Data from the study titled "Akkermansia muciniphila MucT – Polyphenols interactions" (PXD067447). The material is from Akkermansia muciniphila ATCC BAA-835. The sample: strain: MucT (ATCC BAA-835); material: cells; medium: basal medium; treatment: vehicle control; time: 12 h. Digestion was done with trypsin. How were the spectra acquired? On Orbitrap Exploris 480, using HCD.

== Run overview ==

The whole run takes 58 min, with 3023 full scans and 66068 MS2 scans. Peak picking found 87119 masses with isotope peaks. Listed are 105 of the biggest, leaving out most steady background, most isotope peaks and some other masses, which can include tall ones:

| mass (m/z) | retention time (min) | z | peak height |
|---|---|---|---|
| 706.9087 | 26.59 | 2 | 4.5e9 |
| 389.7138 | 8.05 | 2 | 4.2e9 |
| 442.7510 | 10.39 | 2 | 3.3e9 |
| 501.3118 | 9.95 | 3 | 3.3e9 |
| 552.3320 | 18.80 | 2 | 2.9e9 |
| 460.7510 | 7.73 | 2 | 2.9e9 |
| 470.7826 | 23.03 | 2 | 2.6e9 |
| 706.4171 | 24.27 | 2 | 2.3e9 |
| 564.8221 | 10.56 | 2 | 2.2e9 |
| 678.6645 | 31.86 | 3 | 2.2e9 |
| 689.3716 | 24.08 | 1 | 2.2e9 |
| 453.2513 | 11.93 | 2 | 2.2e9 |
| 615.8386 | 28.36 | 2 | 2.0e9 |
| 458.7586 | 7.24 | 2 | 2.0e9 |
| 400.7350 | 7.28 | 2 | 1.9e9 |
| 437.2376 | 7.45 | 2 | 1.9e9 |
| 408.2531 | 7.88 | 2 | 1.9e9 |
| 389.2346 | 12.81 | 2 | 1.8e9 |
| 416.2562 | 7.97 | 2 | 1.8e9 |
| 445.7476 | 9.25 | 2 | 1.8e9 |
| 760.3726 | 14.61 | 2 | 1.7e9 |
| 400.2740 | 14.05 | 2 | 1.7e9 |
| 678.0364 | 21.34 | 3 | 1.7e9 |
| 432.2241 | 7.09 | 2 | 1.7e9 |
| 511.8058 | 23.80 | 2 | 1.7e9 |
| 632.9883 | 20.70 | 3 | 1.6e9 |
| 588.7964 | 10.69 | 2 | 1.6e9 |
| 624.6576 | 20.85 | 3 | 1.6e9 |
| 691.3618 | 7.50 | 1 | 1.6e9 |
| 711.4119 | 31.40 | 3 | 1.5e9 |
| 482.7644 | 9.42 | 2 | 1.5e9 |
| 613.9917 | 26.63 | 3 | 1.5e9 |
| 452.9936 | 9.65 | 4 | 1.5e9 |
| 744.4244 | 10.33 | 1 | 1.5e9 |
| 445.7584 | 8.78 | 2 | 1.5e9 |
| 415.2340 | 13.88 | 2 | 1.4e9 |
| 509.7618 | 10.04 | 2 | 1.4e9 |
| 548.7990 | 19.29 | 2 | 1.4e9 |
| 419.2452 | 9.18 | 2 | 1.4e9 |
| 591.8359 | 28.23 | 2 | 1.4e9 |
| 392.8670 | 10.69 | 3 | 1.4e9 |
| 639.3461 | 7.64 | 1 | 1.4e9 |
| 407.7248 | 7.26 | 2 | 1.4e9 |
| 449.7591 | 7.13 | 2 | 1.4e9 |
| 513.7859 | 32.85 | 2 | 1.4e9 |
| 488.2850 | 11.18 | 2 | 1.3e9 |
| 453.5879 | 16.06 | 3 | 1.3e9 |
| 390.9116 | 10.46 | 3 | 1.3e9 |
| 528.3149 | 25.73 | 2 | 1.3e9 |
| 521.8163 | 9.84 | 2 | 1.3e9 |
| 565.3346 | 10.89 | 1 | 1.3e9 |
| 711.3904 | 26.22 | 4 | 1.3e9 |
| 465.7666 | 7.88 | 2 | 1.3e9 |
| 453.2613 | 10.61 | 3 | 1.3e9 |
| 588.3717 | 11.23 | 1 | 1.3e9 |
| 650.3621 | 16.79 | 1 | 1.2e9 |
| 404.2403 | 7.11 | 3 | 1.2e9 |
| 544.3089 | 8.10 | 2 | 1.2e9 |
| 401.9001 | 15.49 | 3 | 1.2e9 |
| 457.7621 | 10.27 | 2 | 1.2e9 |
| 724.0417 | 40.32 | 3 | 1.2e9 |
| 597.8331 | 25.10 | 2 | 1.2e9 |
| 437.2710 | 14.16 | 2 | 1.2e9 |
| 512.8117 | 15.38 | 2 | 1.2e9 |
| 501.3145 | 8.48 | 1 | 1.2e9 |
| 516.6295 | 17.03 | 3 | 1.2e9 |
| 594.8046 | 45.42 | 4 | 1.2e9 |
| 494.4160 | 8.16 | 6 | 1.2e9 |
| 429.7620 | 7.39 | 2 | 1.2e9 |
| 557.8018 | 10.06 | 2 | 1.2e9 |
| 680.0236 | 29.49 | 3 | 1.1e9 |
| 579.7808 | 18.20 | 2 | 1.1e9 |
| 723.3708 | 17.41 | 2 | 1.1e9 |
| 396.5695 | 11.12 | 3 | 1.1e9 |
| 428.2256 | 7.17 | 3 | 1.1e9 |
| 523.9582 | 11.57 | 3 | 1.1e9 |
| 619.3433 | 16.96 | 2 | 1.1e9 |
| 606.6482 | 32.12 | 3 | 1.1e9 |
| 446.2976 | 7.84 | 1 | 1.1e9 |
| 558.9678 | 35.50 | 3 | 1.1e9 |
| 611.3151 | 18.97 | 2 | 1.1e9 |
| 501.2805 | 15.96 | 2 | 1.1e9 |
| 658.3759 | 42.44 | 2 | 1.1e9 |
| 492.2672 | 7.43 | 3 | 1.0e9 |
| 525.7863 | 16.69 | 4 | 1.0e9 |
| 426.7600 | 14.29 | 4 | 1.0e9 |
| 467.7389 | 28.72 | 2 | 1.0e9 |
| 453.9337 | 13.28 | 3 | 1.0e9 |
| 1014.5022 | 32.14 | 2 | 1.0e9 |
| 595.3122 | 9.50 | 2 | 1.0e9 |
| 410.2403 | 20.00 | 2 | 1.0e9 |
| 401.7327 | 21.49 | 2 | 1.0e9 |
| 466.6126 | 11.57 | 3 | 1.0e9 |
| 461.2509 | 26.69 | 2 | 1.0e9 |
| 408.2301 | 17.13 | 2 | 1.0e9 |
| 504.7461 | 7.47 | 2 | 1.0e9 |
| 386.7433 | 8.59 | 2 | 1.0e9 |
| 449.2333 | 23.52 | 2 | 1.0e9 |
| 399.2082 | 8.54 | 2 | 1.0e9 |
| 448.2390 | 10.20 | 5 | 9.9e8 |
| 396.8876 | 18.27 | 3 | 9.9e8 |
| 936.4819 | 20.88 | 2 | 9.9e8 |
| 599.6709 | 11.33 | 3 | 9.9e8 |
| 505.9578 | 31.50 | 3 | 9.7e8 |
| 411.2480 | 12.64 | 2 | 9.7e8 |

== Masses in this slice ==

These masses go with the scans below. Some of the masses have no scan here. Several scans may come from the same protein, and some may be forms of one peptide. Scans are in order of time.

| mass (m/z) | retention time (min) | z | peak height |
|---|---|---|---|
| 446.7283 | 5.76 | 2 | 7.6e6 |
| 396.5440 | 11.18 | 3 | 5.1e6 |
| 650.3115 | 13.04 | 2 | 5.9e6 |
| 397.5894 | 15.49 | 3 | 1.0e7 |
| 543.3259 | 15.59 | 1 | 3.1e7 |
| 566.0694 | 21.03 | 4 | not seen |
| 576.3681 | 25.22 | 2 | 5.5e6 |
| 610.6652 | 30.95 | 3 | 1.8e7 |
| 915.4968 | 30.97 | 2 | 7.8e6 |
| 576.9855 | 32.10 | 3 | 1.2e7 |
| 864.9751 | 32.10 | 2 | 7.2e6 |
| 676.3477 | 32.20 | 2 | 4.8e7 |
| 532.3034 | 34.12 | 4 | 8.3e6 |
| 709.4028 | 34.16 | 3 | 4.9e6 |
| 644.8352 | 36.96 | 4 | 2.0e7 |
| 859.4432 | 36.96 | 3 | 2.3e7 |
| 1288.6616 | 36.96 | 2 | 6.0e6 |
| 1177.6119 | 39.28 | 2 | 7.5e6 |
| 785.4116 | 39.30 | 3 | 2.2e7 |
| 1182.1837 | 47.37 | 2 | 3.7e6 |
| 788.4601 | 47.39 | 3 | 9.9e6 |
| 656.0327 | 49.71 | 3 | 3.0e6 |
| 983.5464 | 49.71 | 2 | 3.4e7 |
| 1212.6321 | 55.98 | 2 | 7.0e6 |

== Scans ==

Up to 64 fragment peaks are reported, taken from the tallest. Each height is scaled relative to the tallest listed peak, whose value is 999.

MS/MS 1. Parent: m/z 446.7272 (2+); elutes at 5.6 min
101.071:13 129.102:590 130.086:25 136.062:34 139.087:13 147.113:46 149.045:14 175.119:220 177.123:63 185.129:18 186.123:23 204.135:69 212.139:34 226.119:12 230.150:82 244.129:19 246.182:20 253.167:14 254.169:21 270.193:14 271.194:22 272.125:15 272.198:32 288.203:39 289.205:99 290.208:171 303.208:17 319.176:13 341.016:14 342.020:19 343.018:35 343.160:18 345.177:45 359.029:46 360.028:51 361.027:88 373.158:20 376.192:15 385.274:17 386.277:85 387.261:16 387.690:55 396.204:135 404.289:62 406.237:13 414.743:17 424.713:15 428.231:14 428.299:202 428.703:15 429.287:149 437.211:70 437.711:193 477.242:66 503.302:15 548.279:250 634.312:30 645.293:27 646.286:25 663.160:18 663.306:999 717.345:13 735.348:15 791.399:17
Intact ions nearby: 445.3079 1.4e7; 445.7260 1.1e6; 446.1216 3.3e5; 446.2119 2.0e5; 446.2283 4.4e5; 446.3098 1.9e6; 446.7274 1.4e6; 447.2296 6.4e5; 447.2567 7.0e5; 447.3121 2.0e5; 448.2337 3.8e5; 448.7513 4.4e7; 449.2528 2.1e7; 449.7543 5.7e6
Ranked matches: {"TKDATNSR": "99%"}
From: histidine kinase (Amuc_1727, B2UMI9)
What each peak is: 175.119 = y1+, 212.139 = b2-H2O+, 230.150 = b2+, 244.129 = KD internal, 345.177 = b3+, 376.192 = y3+, 387.690 = y7-NH3++, 396.204 = y7++, 477.242 = y4+, 548.279 = y5+, 645.293 = y6-H2O+, 663.306 = y6+, 791.399 = y7+

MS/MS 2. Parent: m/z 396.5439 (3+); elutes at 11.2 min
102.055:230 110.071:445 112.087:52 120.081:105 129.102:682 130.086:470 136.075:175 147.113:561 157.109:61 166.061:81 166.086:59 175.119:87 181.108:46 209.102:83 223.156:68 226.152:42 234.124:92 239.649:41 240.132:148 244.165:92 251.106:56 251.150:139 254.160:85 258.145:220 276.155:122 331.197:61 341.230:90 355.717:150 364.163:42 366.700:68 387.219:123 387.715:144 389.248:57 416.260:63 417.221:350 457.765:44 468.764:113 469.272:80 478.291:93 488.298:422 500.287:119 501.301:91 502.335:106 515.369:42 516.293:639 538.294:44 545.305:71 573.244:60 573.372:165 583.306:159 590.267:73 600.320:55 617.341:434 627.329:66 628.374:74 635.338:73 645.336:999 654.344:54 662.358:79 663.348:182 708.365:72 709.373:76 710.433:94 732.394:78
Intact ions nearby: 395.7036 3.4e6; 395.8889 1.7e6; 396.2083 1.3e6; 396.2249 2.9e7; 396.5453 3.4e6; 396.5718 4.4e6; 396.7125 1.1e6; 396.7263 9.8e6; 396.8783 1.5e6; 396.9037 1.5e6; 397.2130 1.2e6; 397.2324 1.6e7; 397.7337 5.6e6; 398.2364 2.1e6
Ranked matches: {"FRDNGPGISPK": "99%"}
From: histidine kinase (Amuc_1727, B2UMI9)
What each peak is: 112.087 = imm R-NH3, 120.081 = imm F, 129.102 = y1-H2O+, 130.086 = y1-NH3+, 147.113 = y1+, 244.165 = y2+, 331.197 = y3+, 364.163 = b7-NH3++, 501.301 = y5+, 573.244 = b5-NH3+, 590.267 = b5+
Likely co-fragmented peptide: RALHYEIQR, 3+, precursor 395.89. Ions: 175.119 = y1+, 341.230 = b3+, 416.260 = y3+, 478.291 = b4+, 545.305 = y4+, 708.365 = y5+

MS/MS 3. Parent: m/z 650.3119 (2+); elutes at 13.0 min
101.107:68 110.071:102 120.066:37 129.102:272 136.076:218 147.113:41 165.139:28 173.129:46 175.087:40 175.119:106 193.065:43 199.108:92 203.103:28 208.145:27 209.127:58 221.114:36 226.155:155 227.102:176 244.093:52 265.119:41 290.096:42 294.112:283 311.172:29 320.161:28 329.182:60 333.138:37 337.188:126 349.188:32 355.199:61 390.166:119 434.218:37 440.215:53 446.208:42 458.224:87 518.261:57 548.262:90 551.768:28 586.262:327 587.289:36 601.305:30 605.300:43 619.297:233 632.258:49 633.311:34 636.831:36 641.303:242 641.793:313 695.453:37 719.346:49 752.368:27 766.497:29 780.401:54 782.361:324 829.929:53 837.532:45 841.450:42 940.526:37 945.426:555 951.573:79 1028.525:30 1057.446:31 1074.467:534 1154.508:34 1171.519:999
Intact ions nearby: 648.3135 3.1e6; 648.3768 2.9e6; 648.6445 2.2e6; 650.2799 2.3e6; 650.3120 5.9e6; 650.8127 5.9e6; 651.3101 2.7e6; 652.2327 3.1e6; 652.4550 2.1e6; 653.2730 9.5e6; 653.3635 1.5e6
Ranked matches: {"KPEYYANMQR": "99%"}
From: histidine kinase (Amuc_1727, B2UMI9)
What each peak is: 101.107 = a1+, 136.076 = imm Y, 175.119 = y1+, 199.108 = PE-CO internal, 208.145 = b2-H2O+, 209.127 = b2-NH3+, 226.155 = b2+, 227.102 = PE internal, 337.188 = b3-H2O+, 355.199 = b3+, 390.166 = PEY internal, 434.218 = y3+, 518.261 = b4+, 548.262 = y4+, 586.262 = y9++, 619.297 = y5+, 641.303 = p-H2O++, 641.793 = p-NH3++, 752.368 = b6+, 782.361 = y6+, 945.426 = y7+, 1057.446 = y8-NH3+, 1074.467 = y8+, 1171.519 = y9+

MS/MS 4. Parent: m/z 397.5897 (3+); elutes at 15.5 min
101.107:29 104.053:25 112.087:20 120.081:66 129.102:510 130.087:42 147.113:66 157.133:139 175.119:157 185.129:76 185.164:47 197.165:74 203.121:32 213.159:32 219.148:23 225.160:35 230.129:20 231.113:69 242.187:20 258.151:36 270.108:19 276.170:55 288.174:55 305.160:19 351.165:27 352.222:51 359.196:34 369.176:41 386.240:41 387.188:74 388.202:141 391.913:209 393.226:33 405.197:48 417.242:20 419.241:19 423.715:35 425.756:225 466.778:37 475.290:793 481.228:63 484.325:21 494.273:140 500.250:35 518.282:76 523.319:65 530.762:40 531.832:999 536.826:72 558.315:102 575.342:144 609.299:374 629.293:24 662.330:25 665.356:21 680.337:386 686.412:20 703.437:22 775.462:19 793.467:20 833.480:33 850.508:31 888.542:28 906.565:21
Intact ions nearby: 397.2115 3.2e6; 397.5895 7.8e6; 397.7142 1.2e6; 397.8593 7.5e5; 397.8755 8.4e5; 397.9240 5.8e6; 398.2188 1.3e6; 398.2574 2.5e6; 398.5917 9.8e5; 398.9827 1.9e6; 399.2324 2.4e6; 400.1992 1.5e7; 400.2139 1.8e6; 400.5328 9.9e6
Ranked matches: {"KLVFKPFRR": "99%"}
From: histidine kinase (Amuc_1727, B2UMI9)
What each peak is: 101.107 = a1+, 112.087 = imm R-NH3, 120.081 = imm F, 175.119 = y1+, 185.164 = LV-CO internal, 213.159 = LV internal, 225.160 = b2-NH3+, 242.187 = b2+, 276.170 = FK internal, 288.174 = y4++, 352.222 = y5++, 391.913 = p-NH3+++, 417.242 = y6-NH3++, 425.756 = y6++, 466.778 = y7-NH3++, 475.290 = y7++, 523.319 = y8-NH3++, 531.832 = y8++, 558.315 = y4-NH3+, 575.342 = y4+, 686.412 = y5-NH3+, 703.437 = y5+, 833.480 = y6-NH3+, 850.508 = y6+
Likely co-fragmented peptide: IADTAFR, 2+, precursor 397.21. Ions: 185.129 = b2+, 393.226 = y3+, 494.273 = y4+, 609.299 = y5+, 680.337 = y6+

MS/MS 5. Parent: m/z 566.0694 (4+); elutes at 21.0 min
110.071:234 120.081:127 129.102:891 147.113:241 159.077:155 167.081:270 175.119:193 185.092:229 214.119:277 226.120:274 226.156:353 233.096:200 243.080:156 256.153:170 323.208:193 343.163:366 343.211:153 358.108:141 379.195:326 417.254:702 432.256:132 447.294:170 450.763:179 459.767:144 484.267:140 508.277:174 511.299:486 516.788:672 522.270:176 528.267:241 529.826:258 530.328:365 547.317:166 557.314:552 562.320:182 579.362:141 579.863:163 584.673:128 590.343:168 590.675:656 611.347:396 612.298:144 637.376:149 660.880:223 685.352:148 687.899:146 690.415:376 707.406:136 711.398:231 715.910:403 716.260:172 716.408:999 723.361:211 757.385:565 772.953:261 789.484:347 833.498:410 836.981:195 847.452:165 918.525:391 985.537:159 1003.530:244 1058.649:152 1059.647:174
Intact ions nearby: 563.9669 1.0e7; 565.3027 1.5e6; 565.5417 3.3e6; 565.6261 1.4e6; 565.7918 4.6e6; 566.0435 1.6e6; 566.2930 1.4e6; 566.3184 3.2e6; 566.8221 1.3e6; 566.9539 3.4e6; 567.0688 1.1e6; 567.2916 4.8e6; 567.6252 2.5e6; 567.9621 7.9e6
Ranked matches: {"GENAKVQLTVQADRHNIVIR": "90%"}
From: histidine kinase (Amuc_1727, B2UMI9)
What each peak is: 110.071 = imm H, 159.077 = a2+, 175.119 = y1+, 547.317 = y9++, 611.347 = y10++, 660.880 = y11++, 711.398 = y12++
Likely co-fragmented peptide: EMDDPGAIGTDVPKPPKPAPAR, 4+, precursor 565.54. Ions: 343.211 = y3+, 511.299 = y5+, 716.260 = b7+, 833.498 = y8+, 1058.649 = y10+

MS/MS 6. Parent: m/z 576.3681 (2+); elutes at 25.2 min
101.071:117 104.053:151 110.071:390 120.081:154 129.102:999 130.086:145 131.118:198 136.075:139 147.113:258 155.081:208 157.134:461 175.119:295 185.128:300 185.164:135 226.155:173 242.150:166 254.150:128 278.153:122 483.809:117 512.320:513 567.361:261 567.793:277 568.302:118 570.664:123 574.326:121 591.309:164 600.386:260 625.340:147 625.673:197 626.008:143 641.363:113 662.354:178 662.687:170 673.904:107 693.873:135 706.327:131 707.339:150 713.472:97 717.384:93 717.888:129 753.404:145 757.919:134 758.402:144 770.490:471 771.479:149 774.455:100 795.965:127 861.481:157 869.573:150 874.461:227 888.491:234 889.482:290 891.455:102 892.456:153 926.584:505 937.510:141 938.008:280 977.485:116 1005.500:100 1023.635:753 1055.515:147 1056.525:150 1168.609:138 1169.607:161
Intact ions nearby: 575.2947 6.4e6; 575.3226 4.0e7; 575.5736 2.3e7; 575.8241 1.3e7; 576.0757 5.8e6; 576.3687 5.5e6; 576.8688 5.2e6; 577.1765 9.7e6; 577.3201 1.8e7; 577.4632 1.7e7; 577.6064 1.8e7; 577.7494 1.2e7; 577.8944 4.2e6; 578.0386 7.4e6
Ranked matches: {"KPGVGLGLALAR": "99%"}
From: histidine kinase (Amuc_1727, B2UMI9)
What each peak is: 175.119 = y1+, 226.155 = b2+, 242.150 = GLA internal, 254.150 = PGV internal, 512.320 = y11++, 567.361 = p-H2O++, 600.386 = y6+, 713.472 = y7+, 770.490 = y8+, 869.573 = y9+, 926.584 = y10+, 1023.635 = y11+

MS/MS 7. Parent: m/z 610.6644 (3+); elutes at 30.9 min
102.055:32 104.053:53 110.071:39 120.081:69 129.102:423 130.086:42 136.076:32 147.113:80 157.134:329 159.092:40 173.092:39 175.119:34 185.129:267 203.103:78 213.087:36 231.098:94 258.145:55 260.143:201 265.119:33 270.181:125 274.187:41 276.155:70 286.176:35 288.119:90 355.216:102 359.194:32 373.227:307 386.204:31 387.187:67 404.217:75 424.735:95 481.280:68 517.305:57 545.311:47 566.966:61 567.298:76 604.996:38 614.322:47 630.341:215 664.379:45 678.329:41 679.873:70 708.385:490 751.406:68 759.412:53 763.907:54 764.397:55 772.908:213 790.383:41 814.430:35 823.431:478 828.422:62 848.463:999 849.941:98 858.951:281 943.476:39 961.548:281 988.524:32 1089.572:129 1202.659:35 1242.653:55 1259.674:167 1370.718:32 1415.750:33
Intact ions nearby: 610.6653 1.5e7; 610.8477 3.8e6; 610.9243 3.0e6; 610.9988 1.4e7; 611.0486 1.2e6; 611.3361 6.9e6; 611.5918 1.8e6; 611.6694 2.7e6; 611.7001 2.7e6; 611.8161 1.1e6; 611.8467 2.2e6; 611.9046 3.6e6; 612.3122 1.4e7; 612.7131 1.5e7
Ranked matches: {"IATEGVGITERWLQEK": "99%"}
From: ATP phosphoribosyltransferase (hisG, B2UR48)
What each peak is: 102.055 = imm E, 129.102 = y1-H2O+, 130.086 = y1-NH3+, 147.113 = y1+, 157.134 = a2+, 159.092 = imm W, 173.092 = AT internal, 185.129 = b2+, 203.103 = TE-CO internal, 213.087 = TE-H2O internal, 231.098 = TE internal, 258.145 = y2-H2O+, 270.181 = VGI internal, 276.155 = y2+, 286.176 = b3+, 288.119 = TEG internal, 386.204 = y3-H2O+, 387.187 = y3-NH3+, 404.217 = y3+, 630.341 = y10++, 679.873 = y11++, 708.385 = y12++, 763.907 = y13-H2O++, 764.397 = y13-NH3++, 772.908 = y13++, 814.430 = y14-H2O++, 823.431 = y14++, 849.941 = y15-H2O++, 858.951 = y15++, 988.524 = y7+, 1089.572 = y8+, 1202.659 = y9+, 1242.653 = y10-NH3+, 1259.674 = y10+, 1415.750 = y12+
Likely co-fragmented peptide: MKLPSFITAGR, 2+, precursor 610.85. Ions: 175.119 = y1+, 260.143 = b2+, 373.227 = b3+, 664.379 = y6+, 751.406 = y7+, 848.463 = y8+, 961.548 = y9+

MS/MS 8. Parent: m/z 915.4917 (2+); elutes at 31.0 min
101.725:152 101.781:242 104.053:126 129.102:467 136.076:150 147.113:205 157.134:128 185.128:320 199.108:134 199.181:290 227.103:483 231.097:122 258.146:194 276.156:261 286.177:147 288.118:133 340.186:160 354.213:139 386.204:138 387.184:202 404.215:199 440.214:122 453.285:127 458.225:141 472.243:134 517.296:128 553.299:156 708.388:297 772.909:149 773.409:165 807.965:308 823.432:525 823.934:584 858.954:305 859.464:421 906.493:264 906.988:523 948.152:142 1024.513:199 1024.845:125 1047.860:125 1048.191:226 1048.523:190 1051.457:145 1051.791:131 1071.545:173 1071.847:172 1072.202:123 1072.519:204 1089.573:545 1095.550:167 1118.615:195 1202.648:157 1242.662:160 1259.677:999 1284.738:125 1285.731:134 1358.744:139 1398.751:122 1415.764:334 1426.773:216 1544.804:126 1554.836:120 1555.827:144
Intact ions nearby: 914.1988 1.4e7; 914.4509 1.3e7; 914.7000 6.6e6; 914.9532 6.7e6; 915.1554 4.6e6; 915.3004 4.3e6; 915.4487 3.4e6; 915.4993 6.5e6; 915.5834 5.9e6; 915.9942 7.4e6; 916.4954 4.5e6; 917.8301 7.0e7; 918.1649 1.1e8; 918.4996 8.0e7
The same neutral mass as scan 7, in a different charge state and at about the same time. Recurring here: scan 7's y8+, y9+, y10+, y12+, y12++, y13++, y14++ and y15++.
Ranked matches: {"IATEGVGITERWLQEK": "99%"}
From: ATP phosphoribosyltransferase (hisG, B2UR48)
What each peak is: 129.102 = y1-H2O+, 147.113 = y1+, 157.134 = a2+, 185.128 = b2+, 231.097 = TE internal, 258.146 = y2-H2O+, 276.156 = y2+, 286.177 = b3+, 288.118 = TEG internal, 386.204 = y3-H2O+, 387.184 = y3-NH3+, 404.215 = y3+, 472.243 = b5+, 517.296 = y4+, 553.299 = b6-H2O+, 708.388 = y12++, 772.909 = y13++, 773.409 = y13++ isotope, 823.432 = y14++, 823.934 = y14++ isotope, 858.954 = y15++, 906.493 = p-H2O++, 906.988 = p-NH3++, 1089.573 = y8+, 1202.648 = y9+, 1242.662 = y10-NH3+, 1259.677 = y10+, 1358.744 = y11+, 1398.751 = y12-NH3+, 1415.764 = y12+, 1426.773 = b13+, 1544.804 = y13+, 1554.836 = b14+, 1555.827 = b14+ isotope

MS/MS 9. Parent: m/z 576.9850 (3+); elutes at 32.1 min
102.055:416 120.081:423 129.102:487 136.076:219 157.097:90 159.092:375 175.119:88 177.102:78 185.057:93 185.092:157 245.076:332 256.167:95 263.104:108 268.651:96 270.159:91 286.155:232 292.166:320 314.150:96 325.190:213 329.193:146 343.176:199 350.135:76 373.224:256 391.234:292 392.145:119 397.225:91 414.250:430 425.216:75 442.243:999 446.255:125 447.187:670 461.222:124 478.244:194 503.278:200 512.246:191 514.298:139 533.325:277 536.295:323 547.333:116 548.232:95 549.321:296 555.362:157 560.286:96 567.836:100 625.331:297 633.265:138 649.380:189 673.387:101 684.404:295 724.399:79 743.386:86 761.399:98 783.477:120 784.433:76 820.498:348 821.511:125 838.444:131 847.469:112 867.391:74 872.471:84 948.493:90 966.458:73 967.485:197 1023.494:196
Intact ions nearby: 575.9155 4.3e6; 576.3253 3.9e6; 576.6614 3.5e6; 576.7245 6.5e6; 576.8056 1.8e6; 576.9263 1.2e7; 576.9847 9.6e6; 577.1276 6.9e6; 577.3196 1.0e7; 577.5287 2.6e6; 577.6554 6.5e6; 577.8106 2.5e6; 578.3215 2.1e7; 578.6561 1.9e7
Ranked matches: {"RLEHLIENVLSYSR": "99%"}
From: histidine kinase (Amuc_1727, B2UMI9)
What each peak is: 102.055 = imm E, 136.076 = imm Y, 175.119 = y1+, 268.651 = b4++, 325.190 = b5++, 373.224 = b6-NH3++, 425.216 = y3+, 446.255 = b7++, 503.278 = b8++, 512.246 = y4+, 536.295 = b4+, 625.331 = y5+, 649.380 = b5+, 724.399 = y6+, 838.444 = y7+, 967.485 = y8+

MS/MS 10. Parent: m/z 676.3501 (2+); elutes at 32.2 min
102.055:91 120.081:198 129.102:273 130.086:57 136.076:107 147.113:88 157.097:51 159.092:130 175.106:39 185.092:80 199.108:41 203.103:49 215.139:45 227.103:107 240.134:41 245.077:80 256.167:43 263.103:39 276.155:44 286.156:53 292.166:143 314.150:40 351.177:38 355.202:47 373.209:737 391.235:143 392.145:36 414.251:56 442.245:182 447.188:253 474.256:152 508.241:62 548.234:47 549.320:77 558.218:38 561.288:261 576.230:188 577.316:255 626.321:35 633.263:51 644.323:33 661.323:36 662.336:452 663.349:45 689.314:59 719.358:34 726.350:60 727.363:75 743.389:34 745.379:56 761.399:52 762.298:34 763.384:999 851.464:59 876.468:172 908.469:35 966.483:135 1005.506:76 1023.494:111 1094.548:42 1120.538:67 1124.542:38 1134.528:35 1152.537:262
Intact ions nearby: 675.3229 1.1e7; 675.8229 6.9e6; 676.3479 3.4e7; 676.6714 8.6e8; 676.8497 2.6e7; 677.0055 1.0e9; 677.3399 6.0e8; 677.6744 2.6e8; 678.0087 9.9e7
Ranked matches: {"GSLQDSTVELFR": "90%"}
From: ATP phosphoribosyltransferase (hisG, B2UR48)
What each peak is: 102.055 = imm E, 120.081 = imm F, 240.134 = b3-H2O+, 689.314 = b7+, 851.464 = y7+, 966.483 = y8+, 1094.548 = y9+
Likely co-fragmented peptide: YKVWPSFDEITTSTPEK, 3+, precursor 676.67. Ions: 147.113 = y1+, 276.155 = y2+, 292.166 = b2+, 373.209 = y3+, 391.235 = b3+, 474.256 = y4+, 561.288 = y5+, 577.316 = b4+, 662.336 = y6+, 761.399 = b6+, 763.384 = y7+, 876.468 = y8+, 908.469 = b7+, 1005.506 = y9+, 1023.494 = b8+, 1120.538 = y10+, 1152.537 = b9+

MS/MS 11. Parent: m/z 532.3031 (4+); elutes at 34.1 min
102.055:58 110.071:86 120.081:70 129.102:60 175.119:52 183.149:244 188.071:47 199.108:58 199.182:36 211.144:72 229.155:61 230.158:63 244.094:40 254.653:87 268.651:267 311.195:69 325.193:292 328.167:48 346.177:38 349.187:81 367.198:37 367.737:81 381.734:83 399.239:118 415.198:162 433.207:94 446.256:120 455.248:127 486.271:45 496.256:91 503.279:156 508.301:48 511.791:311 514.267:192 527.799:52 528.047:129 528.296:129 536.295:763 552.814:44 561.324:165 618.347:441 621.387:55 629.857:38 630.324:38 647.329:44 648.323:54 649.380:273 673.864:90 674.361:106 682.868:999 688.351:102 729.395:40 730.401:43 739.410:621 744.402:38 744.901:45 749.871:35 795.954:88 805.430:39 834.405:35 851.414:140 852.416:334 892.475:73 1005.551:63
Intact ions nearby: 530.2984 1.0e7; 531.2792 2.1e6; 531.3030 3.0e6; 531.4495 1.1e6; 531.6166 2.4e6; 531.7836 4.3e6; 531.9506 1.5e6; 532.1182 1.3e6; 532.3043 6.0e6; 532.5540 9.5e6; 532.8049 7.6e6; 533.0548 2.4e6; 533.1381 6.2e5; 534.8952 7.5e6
Against scan 9, this peptide measures about 397.25 Da heavier. The peaks in common include scan 9's b4+, b4++, b5+, b5++, b7++, b8++ and y1+.
Ranked matches: {"RLEHLIENVLSYSRLQR": "99%"}
From: histidine kinase (Amuc_1727, B2UMI9)
What each peak is: 102.055 = imm E, 110.071 = imm H, 175.119 = y1+, 244.094 = EN internal, 268.651 = b4++, 325.193 = b5++, 381.734 = b6++, 399.239 = b3+, 446.256 = b7++, 455.248 = y7++, 503.279 = b8++, 508.301 = a4+, 511.791 = y8++, 527.799 = p-H2O++++, 528.047 = p-NH3++++, 528.296 = p-NH3++++ isotope, 536.295 = b4+, 552.814 = b9++, 561.324 = y9++, 618.347 = y10++, 621.387 = a5+, 649.380 = b5+, 673.864 = y11-H2O++, 674.361 = y11-NH3++, 682.868 = y11++, 730.401 = y12-H2O++, 739.410 = y12++, 795.954 = y13++, 805.430 = y6-NH3+, 1005.551 = b8+

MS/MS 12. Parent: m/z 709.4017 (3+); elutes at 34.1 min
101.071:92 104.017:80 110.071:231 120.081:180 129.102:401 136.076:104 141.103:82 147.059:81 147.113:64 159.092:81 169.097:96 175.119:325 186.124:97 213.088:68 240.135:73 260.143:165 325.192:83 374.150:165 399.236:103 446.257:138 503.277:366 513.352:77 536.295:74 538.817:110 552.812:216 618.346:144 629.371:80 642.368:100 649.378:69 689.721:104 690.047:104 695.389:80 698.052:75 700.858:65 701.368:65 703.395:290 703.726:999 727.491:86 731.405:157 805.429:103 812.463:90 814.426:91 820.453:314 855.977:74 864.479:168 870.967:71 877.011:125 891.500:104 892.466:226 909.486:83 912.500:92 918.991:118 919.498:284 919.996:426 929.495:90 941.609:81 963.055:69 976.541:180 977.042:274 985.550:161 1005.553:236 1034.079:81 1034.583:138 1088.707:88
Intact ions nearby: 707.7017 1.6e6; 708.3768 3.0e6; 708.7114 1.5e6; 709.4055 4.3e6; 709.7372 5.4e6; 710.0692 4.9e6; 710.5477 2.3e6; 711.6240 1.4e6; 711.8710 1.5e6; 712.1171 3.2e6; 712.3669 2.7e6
Same neutral mass as scan 11, at another charge and at about the same time. The peaks in common include scan 11's b5+, b5++, b7++, b8+, b8++, b9++, y1+ and y10++.
Ranked matches: {"RLEHLIENVLSYSRLQR": "99%"}
From: histidine kinase (Amuc_1727, B2UMI9)
What each peak is: 101.071 = imm Q, 110.071 = imm H, 136.076 = imm Y, 175.119 = y1+, 325.192 = b5++, 399.236 = b3+, 446.257 = b7++, 503.277 = b8++, 536.295 = b4+, 552.812 = b9++, 618.346 = y10++, 642.368 = y5-NH3+, 649.378 = b5+, 703.395 = p-H2O+++, 703.726 = p-NH3+++, 805.429 = y6-NH3+, 855.977 = b14++, 864.479 = y14++, 891.500 = b7+, 892.466 = y7-NH3+, 909.486 = y7+, 912.500 = b15++, 919.996 = y15-H2O++, 976.541 = b16++, 977.042 = y16-NH3++, 985.550 = y16++, 1005.553 = b8+

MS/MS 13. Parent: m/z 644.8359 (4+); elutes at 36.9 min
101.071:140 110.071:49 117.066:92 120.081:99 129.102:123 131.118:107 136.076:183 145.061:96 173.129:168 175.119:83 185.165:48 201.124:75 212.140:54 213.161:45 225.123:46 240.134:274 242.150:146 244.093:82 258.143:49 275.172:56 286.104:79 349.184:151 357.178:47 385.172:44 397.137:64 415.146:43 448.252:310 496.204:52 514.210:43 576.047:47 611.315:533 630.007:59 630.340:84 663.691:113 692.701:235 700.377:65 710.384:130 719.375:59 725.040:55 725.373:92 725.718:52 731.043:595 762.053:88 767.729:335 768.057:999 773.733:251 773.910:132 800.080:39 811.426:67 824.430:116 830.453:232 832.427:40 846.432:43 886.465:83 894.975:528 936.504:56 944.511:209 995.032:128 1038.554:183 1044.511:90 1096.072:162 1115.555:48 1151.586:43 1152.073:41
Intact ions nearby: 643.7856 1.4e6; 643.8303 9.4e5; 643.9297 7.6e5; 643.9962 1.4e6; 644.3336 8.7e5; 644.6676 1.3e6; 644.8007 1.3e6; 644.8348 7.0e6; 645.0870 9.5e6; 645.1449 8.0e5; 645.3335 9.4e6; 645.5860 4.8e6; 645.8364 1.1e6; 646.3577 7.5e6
Ranked matches: {"GSLQDSTVELFRKAGYNVYVSSR": "99%"}
From: ATP phosphoribosyltransferase (hisG, B2UR48)
What each peak is: 101.071 = imm Q, 117.066 = a2+, 120.081 = imm F, 136.076 = imm Y, 145.061 = b2+, 173.129 = SL-CO internal, 175.119 = y1+, 201.124 = SL internal, 240.134 = b3-H2O+, 242.150 = LQ internal, 244.093 = QD internal, 258.143 = b3+, 349.184 = y3+, 357.178 = LQD internal, 448.252 = y4+, 611.315 = y5+, 630.007 = y16+++, 630.340 = y16+++ isotope, 663.691 = y17+++, 692.701 = y18+++, 700.377 = y12++, 710.384 = y6+, 731.043 = y19+++, 773.733 = y20+++, 773.910 = y13++, 811.426 = y21+++, 824.430 = y7+, 830.453 = y14++, 886.465 = y15-NH3++, 894.975 = y15++, 944.511 = y16++, 995.032 = y17++, 1038.554 = y18++, 1044.511 = y9+, 1096.072 = y19++, 1115.555 = y10+, 1151.586 = y20-NH3++

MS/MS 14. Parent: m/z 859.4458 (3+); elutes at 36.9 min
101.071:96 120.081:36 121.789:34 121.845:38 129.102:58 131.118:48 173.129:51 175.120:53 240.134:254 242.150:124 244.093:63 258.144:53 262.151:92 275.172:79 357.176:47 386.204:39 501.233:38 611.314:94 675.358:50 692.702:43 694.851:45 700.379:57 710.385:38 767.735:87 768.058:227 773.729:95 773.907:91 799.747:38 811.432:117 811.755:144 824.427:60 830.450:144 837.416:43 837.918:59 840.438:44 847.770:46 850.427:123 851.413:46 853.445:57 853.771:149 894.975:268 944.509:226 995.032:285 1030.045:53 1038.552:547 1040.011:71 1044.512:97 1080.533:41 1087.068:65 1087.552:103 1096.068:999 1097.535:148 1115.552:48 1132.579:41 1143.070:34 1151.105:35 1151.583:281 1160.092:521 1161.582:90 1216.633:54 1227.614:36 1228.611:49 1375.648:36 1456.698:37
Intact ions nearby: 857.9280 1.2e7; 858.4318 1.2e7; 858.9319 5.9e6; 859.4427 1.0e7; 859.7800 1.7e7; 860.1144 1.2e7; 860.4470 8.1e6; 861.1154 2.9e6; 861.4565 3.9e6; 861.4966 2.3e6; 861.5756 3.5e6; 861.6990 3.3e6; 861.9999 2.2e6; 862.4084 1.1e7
The same neutral mass as scan 13, in a different charge state and at about the same time. Shared peaks include scan 13's y13++, y14++, y15++, y16++, y17++, y18++, y19++ and y20+++.
Ranked matches: {"GSLQDSTVELFRKAGYNVYVSSR": "99%"}
From: ATP phosphoribosyltransferase (hisG, B2UR48)
What each peak is: 101.071 = imm Q, 120.081 = imm F, 175.120 = y1+, 240.134 = b3-H2O+, 242.150 = LQ internal, 244.093 = QD internal, 258.144 = b3+, 262.151 = y2+, 357.176 = LQD internal, 386.204 = b4+, 501.233 = b5+, 611.314 = y5+, 700.379 = y12++, 710.385 = y6+, 773.729 = y20+++, 773.907 = y13++, 824.427 = y7+, 830.450 = y14++, 840.438 = y22+++, 853.445 = p-H2O+++, 853.771 = p-NH3+++, 894.975 = y15++, 944.509 = y16++, 995.032 = y17++, 1030.045 = y18-NH3++, 1038.552 = y18++, 1044.512 = y9+, 1087.068 = y19-H2O++, 1087.552 = y19-NH3++, 1096.068 = y19++, 1097.535 = y10-H2O+, 1115.552 = y10+, 1151.583 = y20-NH3++, 1160.092 = y20++, 1216.633 = y21++

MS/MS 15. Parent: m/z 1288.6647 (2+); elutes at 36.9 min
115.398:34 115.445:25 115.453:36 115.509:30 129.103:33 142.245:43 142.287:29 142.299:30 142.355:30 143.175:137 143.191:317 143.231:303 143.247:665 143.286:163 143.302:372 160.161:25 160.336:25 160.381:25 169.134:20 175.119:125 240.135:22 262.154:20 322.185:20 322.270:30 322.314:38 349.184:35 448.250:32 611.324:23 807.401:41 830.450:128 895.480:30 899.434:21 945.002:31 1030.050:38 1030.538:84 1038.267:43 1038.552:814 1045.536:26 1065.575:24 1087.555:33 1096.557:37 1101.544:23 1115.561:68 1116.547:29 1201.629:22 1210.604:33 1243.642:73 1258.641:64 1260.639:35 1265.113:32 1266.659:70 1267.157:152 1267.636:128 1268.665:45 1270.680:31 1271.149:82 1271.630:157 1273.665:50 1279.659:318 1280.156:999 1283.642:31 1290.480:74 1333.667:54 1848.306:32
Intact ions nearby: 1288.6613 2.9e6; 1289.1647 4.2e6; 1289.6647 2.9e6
Same neutral mass as scan 13, in a different charge state and at about the same time. Shared peaks include scan 13's y1+, y3+, y4+, y5+, y10+, y14++ and y18++.
Ranked matches: {"GSLQDSTVELFRKAGYNVYVSSR": "90%"}
From: ATP phosphoribosyltransferase (hisG, B2UR48)
What each peak is: 175.119 = y1+, 240.135 = b3-H2O+, 262.154 = y2+, 349.184 = y3+, 448.250 = y4+, 611.324 = y5+, 807.401 = y7-NH3+, 830.450 = y14++, 1030.050 = y18-NH3++, 1038.552 = y18++, 1087.555 = y19-NH3++, 1115.561 = y10+, 1243.642 = y11+, 1279.659 = p-H2O++, 1280.156 = p-NH3++, 1333.667 = b12+

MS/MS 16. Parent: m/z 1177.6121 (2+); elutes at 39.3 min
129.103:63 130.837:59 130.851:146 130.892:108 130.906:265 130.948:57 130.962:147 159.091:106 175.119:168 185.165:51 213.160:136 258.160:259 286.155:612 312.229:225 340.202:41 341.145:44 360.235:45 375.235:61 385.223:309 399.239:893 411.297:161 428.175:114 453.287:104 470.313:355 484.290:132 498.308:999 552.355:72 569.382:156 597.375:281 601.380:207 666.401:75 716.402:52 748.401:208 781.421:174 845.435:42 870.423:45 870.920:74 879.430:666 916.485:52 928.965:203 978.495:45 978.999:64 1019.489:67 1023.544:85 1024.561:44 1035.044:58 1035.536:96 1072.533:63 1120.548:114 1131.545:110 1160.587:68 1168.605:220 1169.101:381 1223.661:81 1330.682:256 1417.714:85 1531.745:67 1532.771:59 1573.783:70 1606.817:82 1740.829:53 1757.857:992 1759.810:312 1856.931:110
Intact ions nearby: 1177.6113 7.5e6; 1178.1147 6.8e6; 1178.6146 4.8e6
Ranked matches: {"WVLVVPENSPITCAEDLQGKR": "99%"}
From: ATP phosphoribosyltransferase (hisG, B2UR48)
What each peak is: 159.091 = imm W, 175.119 = y1+, 185.165 = VL-CO internal, 213.160 = VL internal, 258.160 = a2+, 286.155 = b2+, 312.229 = VLV internal, 341.145 = PEN internal, 360.235 = y3+, 399.239 = b3+, 411.297 = VLVV internal, 428.175 = PENS internal, 470.313 = a4+, 498.308 = b4+, 569.382 = a5+, 597.375 = b5+, 601.380 = y5+, 716.402 = y6+, 845.435 = y7+, 870.423 = y16-H2O++, 870.920 = y16-NH3++, 879.430 = y16++, 916.485 = y8+, 928.965 = y17++, 978.495 = y18++, 978.999 = y18++ isotope, 1019.489 = y9+, 1024.561 = b9+, 1035.044 = y19++, 1120.548 = y10+, 1168.605 = p-H2O++, 1169.101 = p-NH3++, 1330.682 = y12+, 1417.714 = y13+, 1531.745 = y14+, 1740.829 = y16-NH3+, 1757.857 = y16+, 1856.931 = y17+

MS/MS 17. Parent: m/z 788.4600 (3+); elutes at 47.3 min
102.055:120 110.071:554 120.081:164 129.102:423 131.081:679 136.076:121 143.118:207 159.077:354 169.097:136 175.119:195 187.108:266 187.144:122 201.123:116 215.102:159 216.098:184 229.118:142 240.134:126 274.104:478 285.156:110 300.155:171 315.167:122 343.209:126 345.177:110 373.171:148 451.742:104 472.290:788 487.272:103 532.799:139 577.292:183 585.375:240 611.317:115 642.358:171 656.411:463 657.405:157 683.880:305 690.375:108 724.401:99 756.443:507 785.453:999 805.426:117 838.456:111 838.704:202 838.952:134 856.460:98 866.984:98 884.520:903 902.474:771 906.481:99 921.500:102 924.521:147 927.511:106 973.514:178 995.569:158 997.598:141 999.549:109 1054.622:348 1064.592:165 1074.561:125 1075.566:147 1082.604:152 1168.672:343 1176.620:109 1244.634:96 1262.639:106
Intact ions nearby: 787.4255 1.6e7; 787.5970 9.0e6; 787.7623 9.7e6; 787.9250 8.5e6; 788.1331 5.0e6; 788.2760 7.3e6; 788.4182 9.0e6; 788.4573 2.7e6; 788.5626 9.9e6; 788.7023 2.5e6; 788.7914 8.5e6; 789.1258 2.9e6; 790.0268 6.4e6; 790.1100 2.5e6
Ranked matches: {"VGLKMNLPAASLNGLVEALPSLR": "99%"}
From: ATP phosphoribosyltransferase (hisG, B2UR48)
What each peak is: 102.055 = imm E, 129.102 = a2+, 131.081 = AS-CO internal, 159.077 = AS internal, 169.097 = PA internal, 175.119 = y1+, 201.123 = SL internal, 229.118 = VE internal, 240.134 = PAA internal, 285.156 = LNG internal, 300.155 = VEA internal, 315.167 = SLN internal, 472.290 = y4+, 487.272 = LKMN internal, 532.799 = b11-H2O++, 585.375 = y5+, 656.411 = y6+, 683.880 = b14++, 756.443 = b7+, 785.453 = y7+, 884.520 = y8+, 924.521 = b9+, 995.569 = b10+, 997.598 = y9+, 1054.622 = y10+, 1064.592 = b11-H2O+, 1082.604 = b11+, 1168.672 = y11+

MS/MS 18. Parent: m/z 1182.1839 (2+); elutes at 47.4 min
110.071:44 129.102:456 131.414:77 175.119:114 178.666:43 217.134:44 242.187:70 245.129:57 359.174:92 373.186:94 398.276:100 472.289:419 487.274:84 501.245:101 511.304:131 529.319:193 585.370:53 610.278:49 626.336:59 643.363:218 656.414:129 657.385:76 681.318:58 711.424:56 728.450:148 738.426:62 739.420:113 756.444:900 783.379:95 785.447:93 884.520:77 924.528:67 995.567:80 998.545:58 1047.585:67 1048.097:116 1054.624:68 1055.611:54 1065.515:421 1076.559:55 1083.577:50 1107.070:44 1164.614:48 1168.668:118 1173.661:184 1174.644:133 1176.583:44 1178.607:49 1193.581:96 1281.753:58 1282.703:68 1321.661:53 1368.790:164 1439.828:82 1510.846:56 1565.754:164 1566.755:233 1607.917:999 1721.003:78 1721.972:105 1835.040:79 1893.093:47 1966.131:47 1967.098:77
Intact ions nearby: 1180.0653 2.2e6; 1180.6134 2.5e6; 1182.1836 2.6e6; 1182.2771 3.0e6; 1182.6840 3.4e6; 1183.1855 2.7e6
The same neutral mass as scan 17, in a different charge state and at about the same time. Recurring here: that scan's y1+, y4+, y5+, y6+, y7+, y8+, y10+ and y11+.
Ranked matches: {"VGLKMNLPAASLNGLVEALPSLR": "99%"}
From: ATP phosphoribosyltransferase (hisG, B2UR48)
What each peak is: 129.102 = a2+, 175.119 = y1+, 242.187 = a3+, 359.174 = MNL internal, 398.276 = b4+, 472.289 = y4+, 511.304 = b5-H2O+, 529.319 = b5+, 585.370 = y5+, 626.336 = b6-NH3+, 643.363 = b6+, 656.414 = y6+, 728.450 = a7+, 738.426 = b7-H2O+, 739.420 = b7-NH3+, 756.444 = b7+, 785.447 = y7+, 884.520 = y8+, 924.528 = b9+, 995.567 = b10+, 1047.585 = y20++, 1054.624 = y10+, 1168.668 = y11+, 1173.661 = p-NH3++, 1281.753 = y12+, 1368.790 = y13+, 1439.828 = y14+, 1510.846 = y15+, 1607.917 = y16+, 1721.003 = y17+, 1835.040 = y18+
Likely co-fragmented peptide: LSPFGGPGAEQVNKIVAAELPFQQPSSLAGFAGCR, 3+, precursor 1181.94. Ions: 610.278 = y6+, 681.318 = y7+, 1065.515 = y11+, 1193.581 = y12+, 1565.754 = y15+

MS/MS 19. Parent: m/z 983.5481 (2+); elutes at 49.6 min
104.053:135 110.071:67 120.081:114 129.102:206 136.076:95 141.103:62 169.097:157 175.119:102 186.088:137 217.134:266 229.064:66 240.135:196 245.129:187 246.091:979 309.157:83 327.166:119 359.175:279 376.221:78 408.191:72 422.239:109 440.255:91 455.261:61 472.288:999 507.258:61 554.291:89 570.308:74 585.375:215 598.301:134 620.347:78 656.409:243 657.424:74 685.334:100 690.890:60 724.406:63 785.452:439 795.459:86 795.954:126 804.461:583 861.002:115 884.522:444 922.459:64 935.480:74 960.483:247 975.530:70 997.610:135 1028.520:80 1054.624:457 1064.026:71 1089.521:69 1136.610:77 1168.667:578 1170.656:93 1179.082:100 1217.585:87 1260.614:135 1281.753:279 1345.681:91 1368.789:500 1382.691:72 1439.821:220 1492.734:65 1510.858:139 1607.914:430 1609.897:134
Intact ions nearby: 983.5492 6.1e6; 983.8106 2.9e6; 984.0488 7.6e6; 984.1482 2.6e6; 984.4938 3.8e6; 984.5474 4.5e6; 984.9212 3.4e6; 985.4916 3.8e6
Relative to scan 18, this peptide measures about 397.27 Da lighter. Recurring here: that scan's y8+, y10+, y11+, y12+, y13+, y14+, y15+ and y16+. Moved by the same mass: that scan's b6+ to 246.091 (b2+ here), b7+ to 359.175 (b3+ here), b10+ to 598.301 (b6+ here).
Ranked matches: {"MNLPAASLNGLVEALPSLR": "99%"}
From: ATP phosphoribosyltransferase (hisG, B2UR48)
What each peak is: 104.053 = imm M, 141.103 = PA-CO internal, 169.097 = PA internal, 175.119 = y1+, 229.064 = b2-NH3+, 240.135 = PAA internal, 246.091 = b2+, 327.166 = PAAS internal, 359.175 = b3+, 455.261 = y4-NH3+, 472.288 = y4+, 554.291 = PAASLN internal, 570.308 = a6+, 585.375 = y5+, 598.301 = b6+, 656.409 = y6+, 685.334 = b7+, 785.452 = y7+, 795.459 = y16-H2O++, 795.954 = y16-NH3++, 804.461 = y16++, 861.002 = y17++, 884.522 = y8+, 997.610 = y9+, 1054.624 = y10+, 1168.667 = y11+, 1281.753 = y12+, 1368.789 = y13+, 1439.821 = y14+, 1510.858 = y15+, 1607.914 = y16+
Likely co-fragmented peptide: ANPFYTEAWYTLFKQEPQDLMGATK, 3+, precursor 983.81. Ions: 186.088 = b2+, 376.221 = y4+, 507.258 = y5+, 620.347 = y6+, 960.483 = y9+, 1089.521 = y10+, 1217.585 = y11+, 1345.681 = y12+

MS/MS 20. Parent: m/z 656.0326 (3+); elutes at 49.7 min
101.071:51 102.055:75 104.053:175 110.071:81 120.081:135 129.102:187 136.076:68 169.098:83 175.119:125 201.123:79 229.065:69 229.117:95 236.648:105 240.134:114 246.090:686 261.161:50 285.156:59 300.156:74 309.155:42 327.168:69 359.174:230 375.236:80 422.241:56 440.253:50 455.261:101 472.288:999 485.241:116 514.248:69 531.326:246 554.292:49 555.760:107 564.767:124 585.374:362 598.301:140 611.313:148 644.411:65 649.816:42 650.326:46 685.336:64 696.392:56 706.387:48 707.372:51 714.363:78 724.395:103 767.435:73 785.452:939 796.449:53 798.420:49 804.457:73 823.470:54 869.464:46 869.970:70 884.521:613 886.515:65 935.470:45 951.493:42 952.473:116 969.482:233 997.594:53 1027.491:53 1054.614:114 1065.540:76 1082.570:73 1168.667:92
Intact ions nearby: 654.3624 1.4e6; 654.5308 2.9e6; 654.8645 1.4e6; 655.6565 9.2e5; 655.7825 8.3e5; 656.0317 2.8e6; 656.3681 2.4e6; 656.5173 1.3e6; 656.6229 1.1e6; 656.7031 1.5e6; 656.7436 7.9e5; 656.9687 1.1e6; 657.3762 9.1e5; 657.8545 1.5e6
The same neutral mass as scan 19, in a different charge state and at about the same time. Recurring here: that scan's y1+, y4+, y5+, y7+, y8+, y9+, y11+ and y16++.
Ranked matches: {"MNLPAASLNGLVEALPSLR": "99%"}
From: ATP phosphoribosyltransferase (hisG, B2UR48)
What each peak is: 102.055 = imm E, 104.053 = imm M, 169.098 = PA internal, 175.119 = y1+, 201.123 = SL internal, 229.065 = b2-NH3+, 229.117 = VE internal, 236.648 = y4++, 240.134 = PAA internal, 246.090 = b2+, 285.156 = LNG internal, 300.156 = VEA internal, 327.168 = PAAS internal, 359.174 = b3+, 375.236 = y3+, 440.253 = PAASL internal, 455.261 = y4-NH3+, 472.288 = y4+, 554.292 = PAASLN internal, 585.374 = y5+, 598.301 = b6+, 685.336 = b7+, 767.435 = y7-H2O+, 785.452 = y7+, 798.420 = b8+, 804.457 = y16++, 884.521 = y8+, 969.482 = b10+, 997.594 = y9+, 1065.540 = b11-NH3+, 1082.570 = b11+, 1168.667 = y11+

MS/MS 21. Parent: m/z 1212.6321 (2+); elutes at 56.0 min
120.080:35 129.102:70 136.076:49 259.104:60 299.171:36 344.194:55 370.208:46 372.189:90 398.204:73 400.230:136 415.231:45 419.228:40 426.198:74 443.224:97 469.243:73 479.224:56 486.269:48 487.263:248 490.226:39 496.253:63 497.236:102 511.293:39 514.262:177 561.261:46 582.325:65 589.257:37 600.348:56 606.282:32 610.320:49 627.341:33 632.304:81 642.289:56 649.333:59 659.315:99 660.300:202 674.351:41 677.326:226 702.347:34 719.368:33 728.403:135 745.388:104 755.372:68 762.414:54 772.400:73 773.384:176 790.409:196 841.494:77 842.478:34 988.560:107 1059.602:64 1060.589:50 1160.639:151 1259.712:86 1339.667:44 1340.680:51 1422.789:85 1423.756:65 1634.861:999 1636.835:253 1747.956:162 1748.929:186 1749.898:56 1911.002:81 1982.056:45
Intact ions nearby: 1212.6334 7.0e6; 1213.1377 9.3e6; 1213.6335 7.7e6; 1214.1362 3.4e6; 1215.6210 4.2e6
Ranked matches: {"GSNLAAYLPDYVTAFIQISPAGR": "99%"}
From: histidine kinase (Amuc_1727, B2UMI9)
What each peak is: 120.080 = imm F, 136.076 = imm Y, 259.104 = b3+, 299.171 = NLA internal, 344.194 = a4+, 370.208 = NLAA internal, 372.189 = b4+, 400.230 = y4+, 415.231 = a5+, 419.228 = LAAY internal, 426.198 = b5-NH3+, 443.224 = b5+, 486.269 = a6+, 487.263 = y5+, 496.253 = b6-H2O+, 497.236 = b6-NH3+, 514.262 = b6+, 600.348 = y6+, 649.333 = a7+, 659.315 = b7-H2O+, 660.300 = b7-NH3+, 677.326 = b7+, 728.403 = y7+, 762.414 = a8+, 772.400 = b8-H2O+, 773.384 = b8-NH3+, 790.409 = b8+, 841.494 = y8+, 988.560 = y9+, 1059.602 = y10+, 1160.639 = y11+, 1259.712 = y12+, 1422.789 = y13+, 1634.861 = y15+, 1747.956 = y16+, 1911.002 = y17+, 1982.056 = y18+

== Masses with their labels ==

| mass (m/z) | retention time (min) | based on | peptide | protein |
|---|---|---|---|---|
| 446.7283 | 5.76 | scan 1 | TKDATNSR | histidine kinase (B2UMI9) |
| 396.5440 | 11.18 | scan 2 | FRDNGPGISPK | histidine kinase (B2UMI9) |
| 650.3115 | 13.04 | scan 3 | KPEYYANMQR | histidine kinase (B2UMI9) |
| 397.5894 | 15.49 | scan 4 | KLVFKPFRR | histidine kinase (B2UMI9) |
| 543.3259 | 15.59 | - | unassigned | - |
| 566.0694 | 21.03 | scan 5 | GENAKVQLTVQADRHNIVIR | histidine kinase (B2UMI9) |
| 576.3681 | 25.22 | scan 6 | KPGVGLGLALAR | histidine kinase (B2UMI9) |
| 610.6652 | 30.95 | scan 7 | IATEGVGITERWLQEK | hisG |
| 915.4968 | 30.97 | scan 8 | IATEGVGITERWLQEK | hisG |
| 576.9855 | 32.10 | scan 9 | RLEHLIENVLSYSR | histidine kinase (B2UMI9) |
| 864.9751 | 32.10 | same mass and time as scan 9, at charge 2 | RLEHLIENVLSYSR | histidine kinase (B2UMI9) |
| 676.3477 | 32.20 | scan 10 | GSLQDSTVELFR | hisG |
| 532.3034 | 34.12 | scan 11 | RLEHLIENVLSYSRLQR | histidine kinase (B2UMI9) |
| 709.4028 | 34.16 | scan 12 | RLEHLIENVLSYSRLQR | histidine kinase (B2UMI9) |
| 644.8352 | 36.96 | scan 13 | GSLQDSTVELFRKAGYNVYVSSR | hisG |
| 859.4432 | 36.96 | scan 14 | GSLQDSTVELFRKAGYNVYVSSR | hisG |
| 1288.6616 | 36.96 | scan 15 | GSLQDSTVELFRKAGYNVYVSSR | hisG |
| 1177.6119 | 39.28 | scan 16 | WVLVVPENSPITCAEDLQGKR | hisG |
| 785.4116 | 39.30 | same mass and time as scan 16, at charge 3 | WVLVVPENSPITCAEDLQGKR | hisG |
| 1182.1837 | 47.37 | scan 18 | VGLKMNLPAASLNGLVEALPSLR | hisG |
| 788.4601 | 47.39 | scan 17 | VGLKMNLPAASLNGLVEALPSLR | hisG |
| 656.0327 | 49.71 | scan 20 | MNLPAASLNGLVEALPSLR | hisG |
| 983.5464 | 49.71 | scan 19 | MNLPAASLNGLVEALPSLR | hisG |
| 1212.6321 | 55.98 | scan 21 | GSNLAAYLPDYVTAFIQISPAGR | histidine kinase (B2UMI9) |

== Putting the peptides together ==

- Scans 1, 2, 3, 4, 5, 6, 9, 11, 12 and 21: 9 peptides of histidine kinase (Amuc_1727, B2UMI9). These scans cover residues 99-121, 355-364, 368-384, 455-485 and 488-516 of its 545 residues.
- Scans 7, 8, 10, 13, 14, 15, 16, 17, 18, 19 and 20: 6 peptides of ATP phosphoribosyltransferase (hisG, B2UR48). These scans cover residues 12-34, 99-135 and 220-242 of its 291 residues.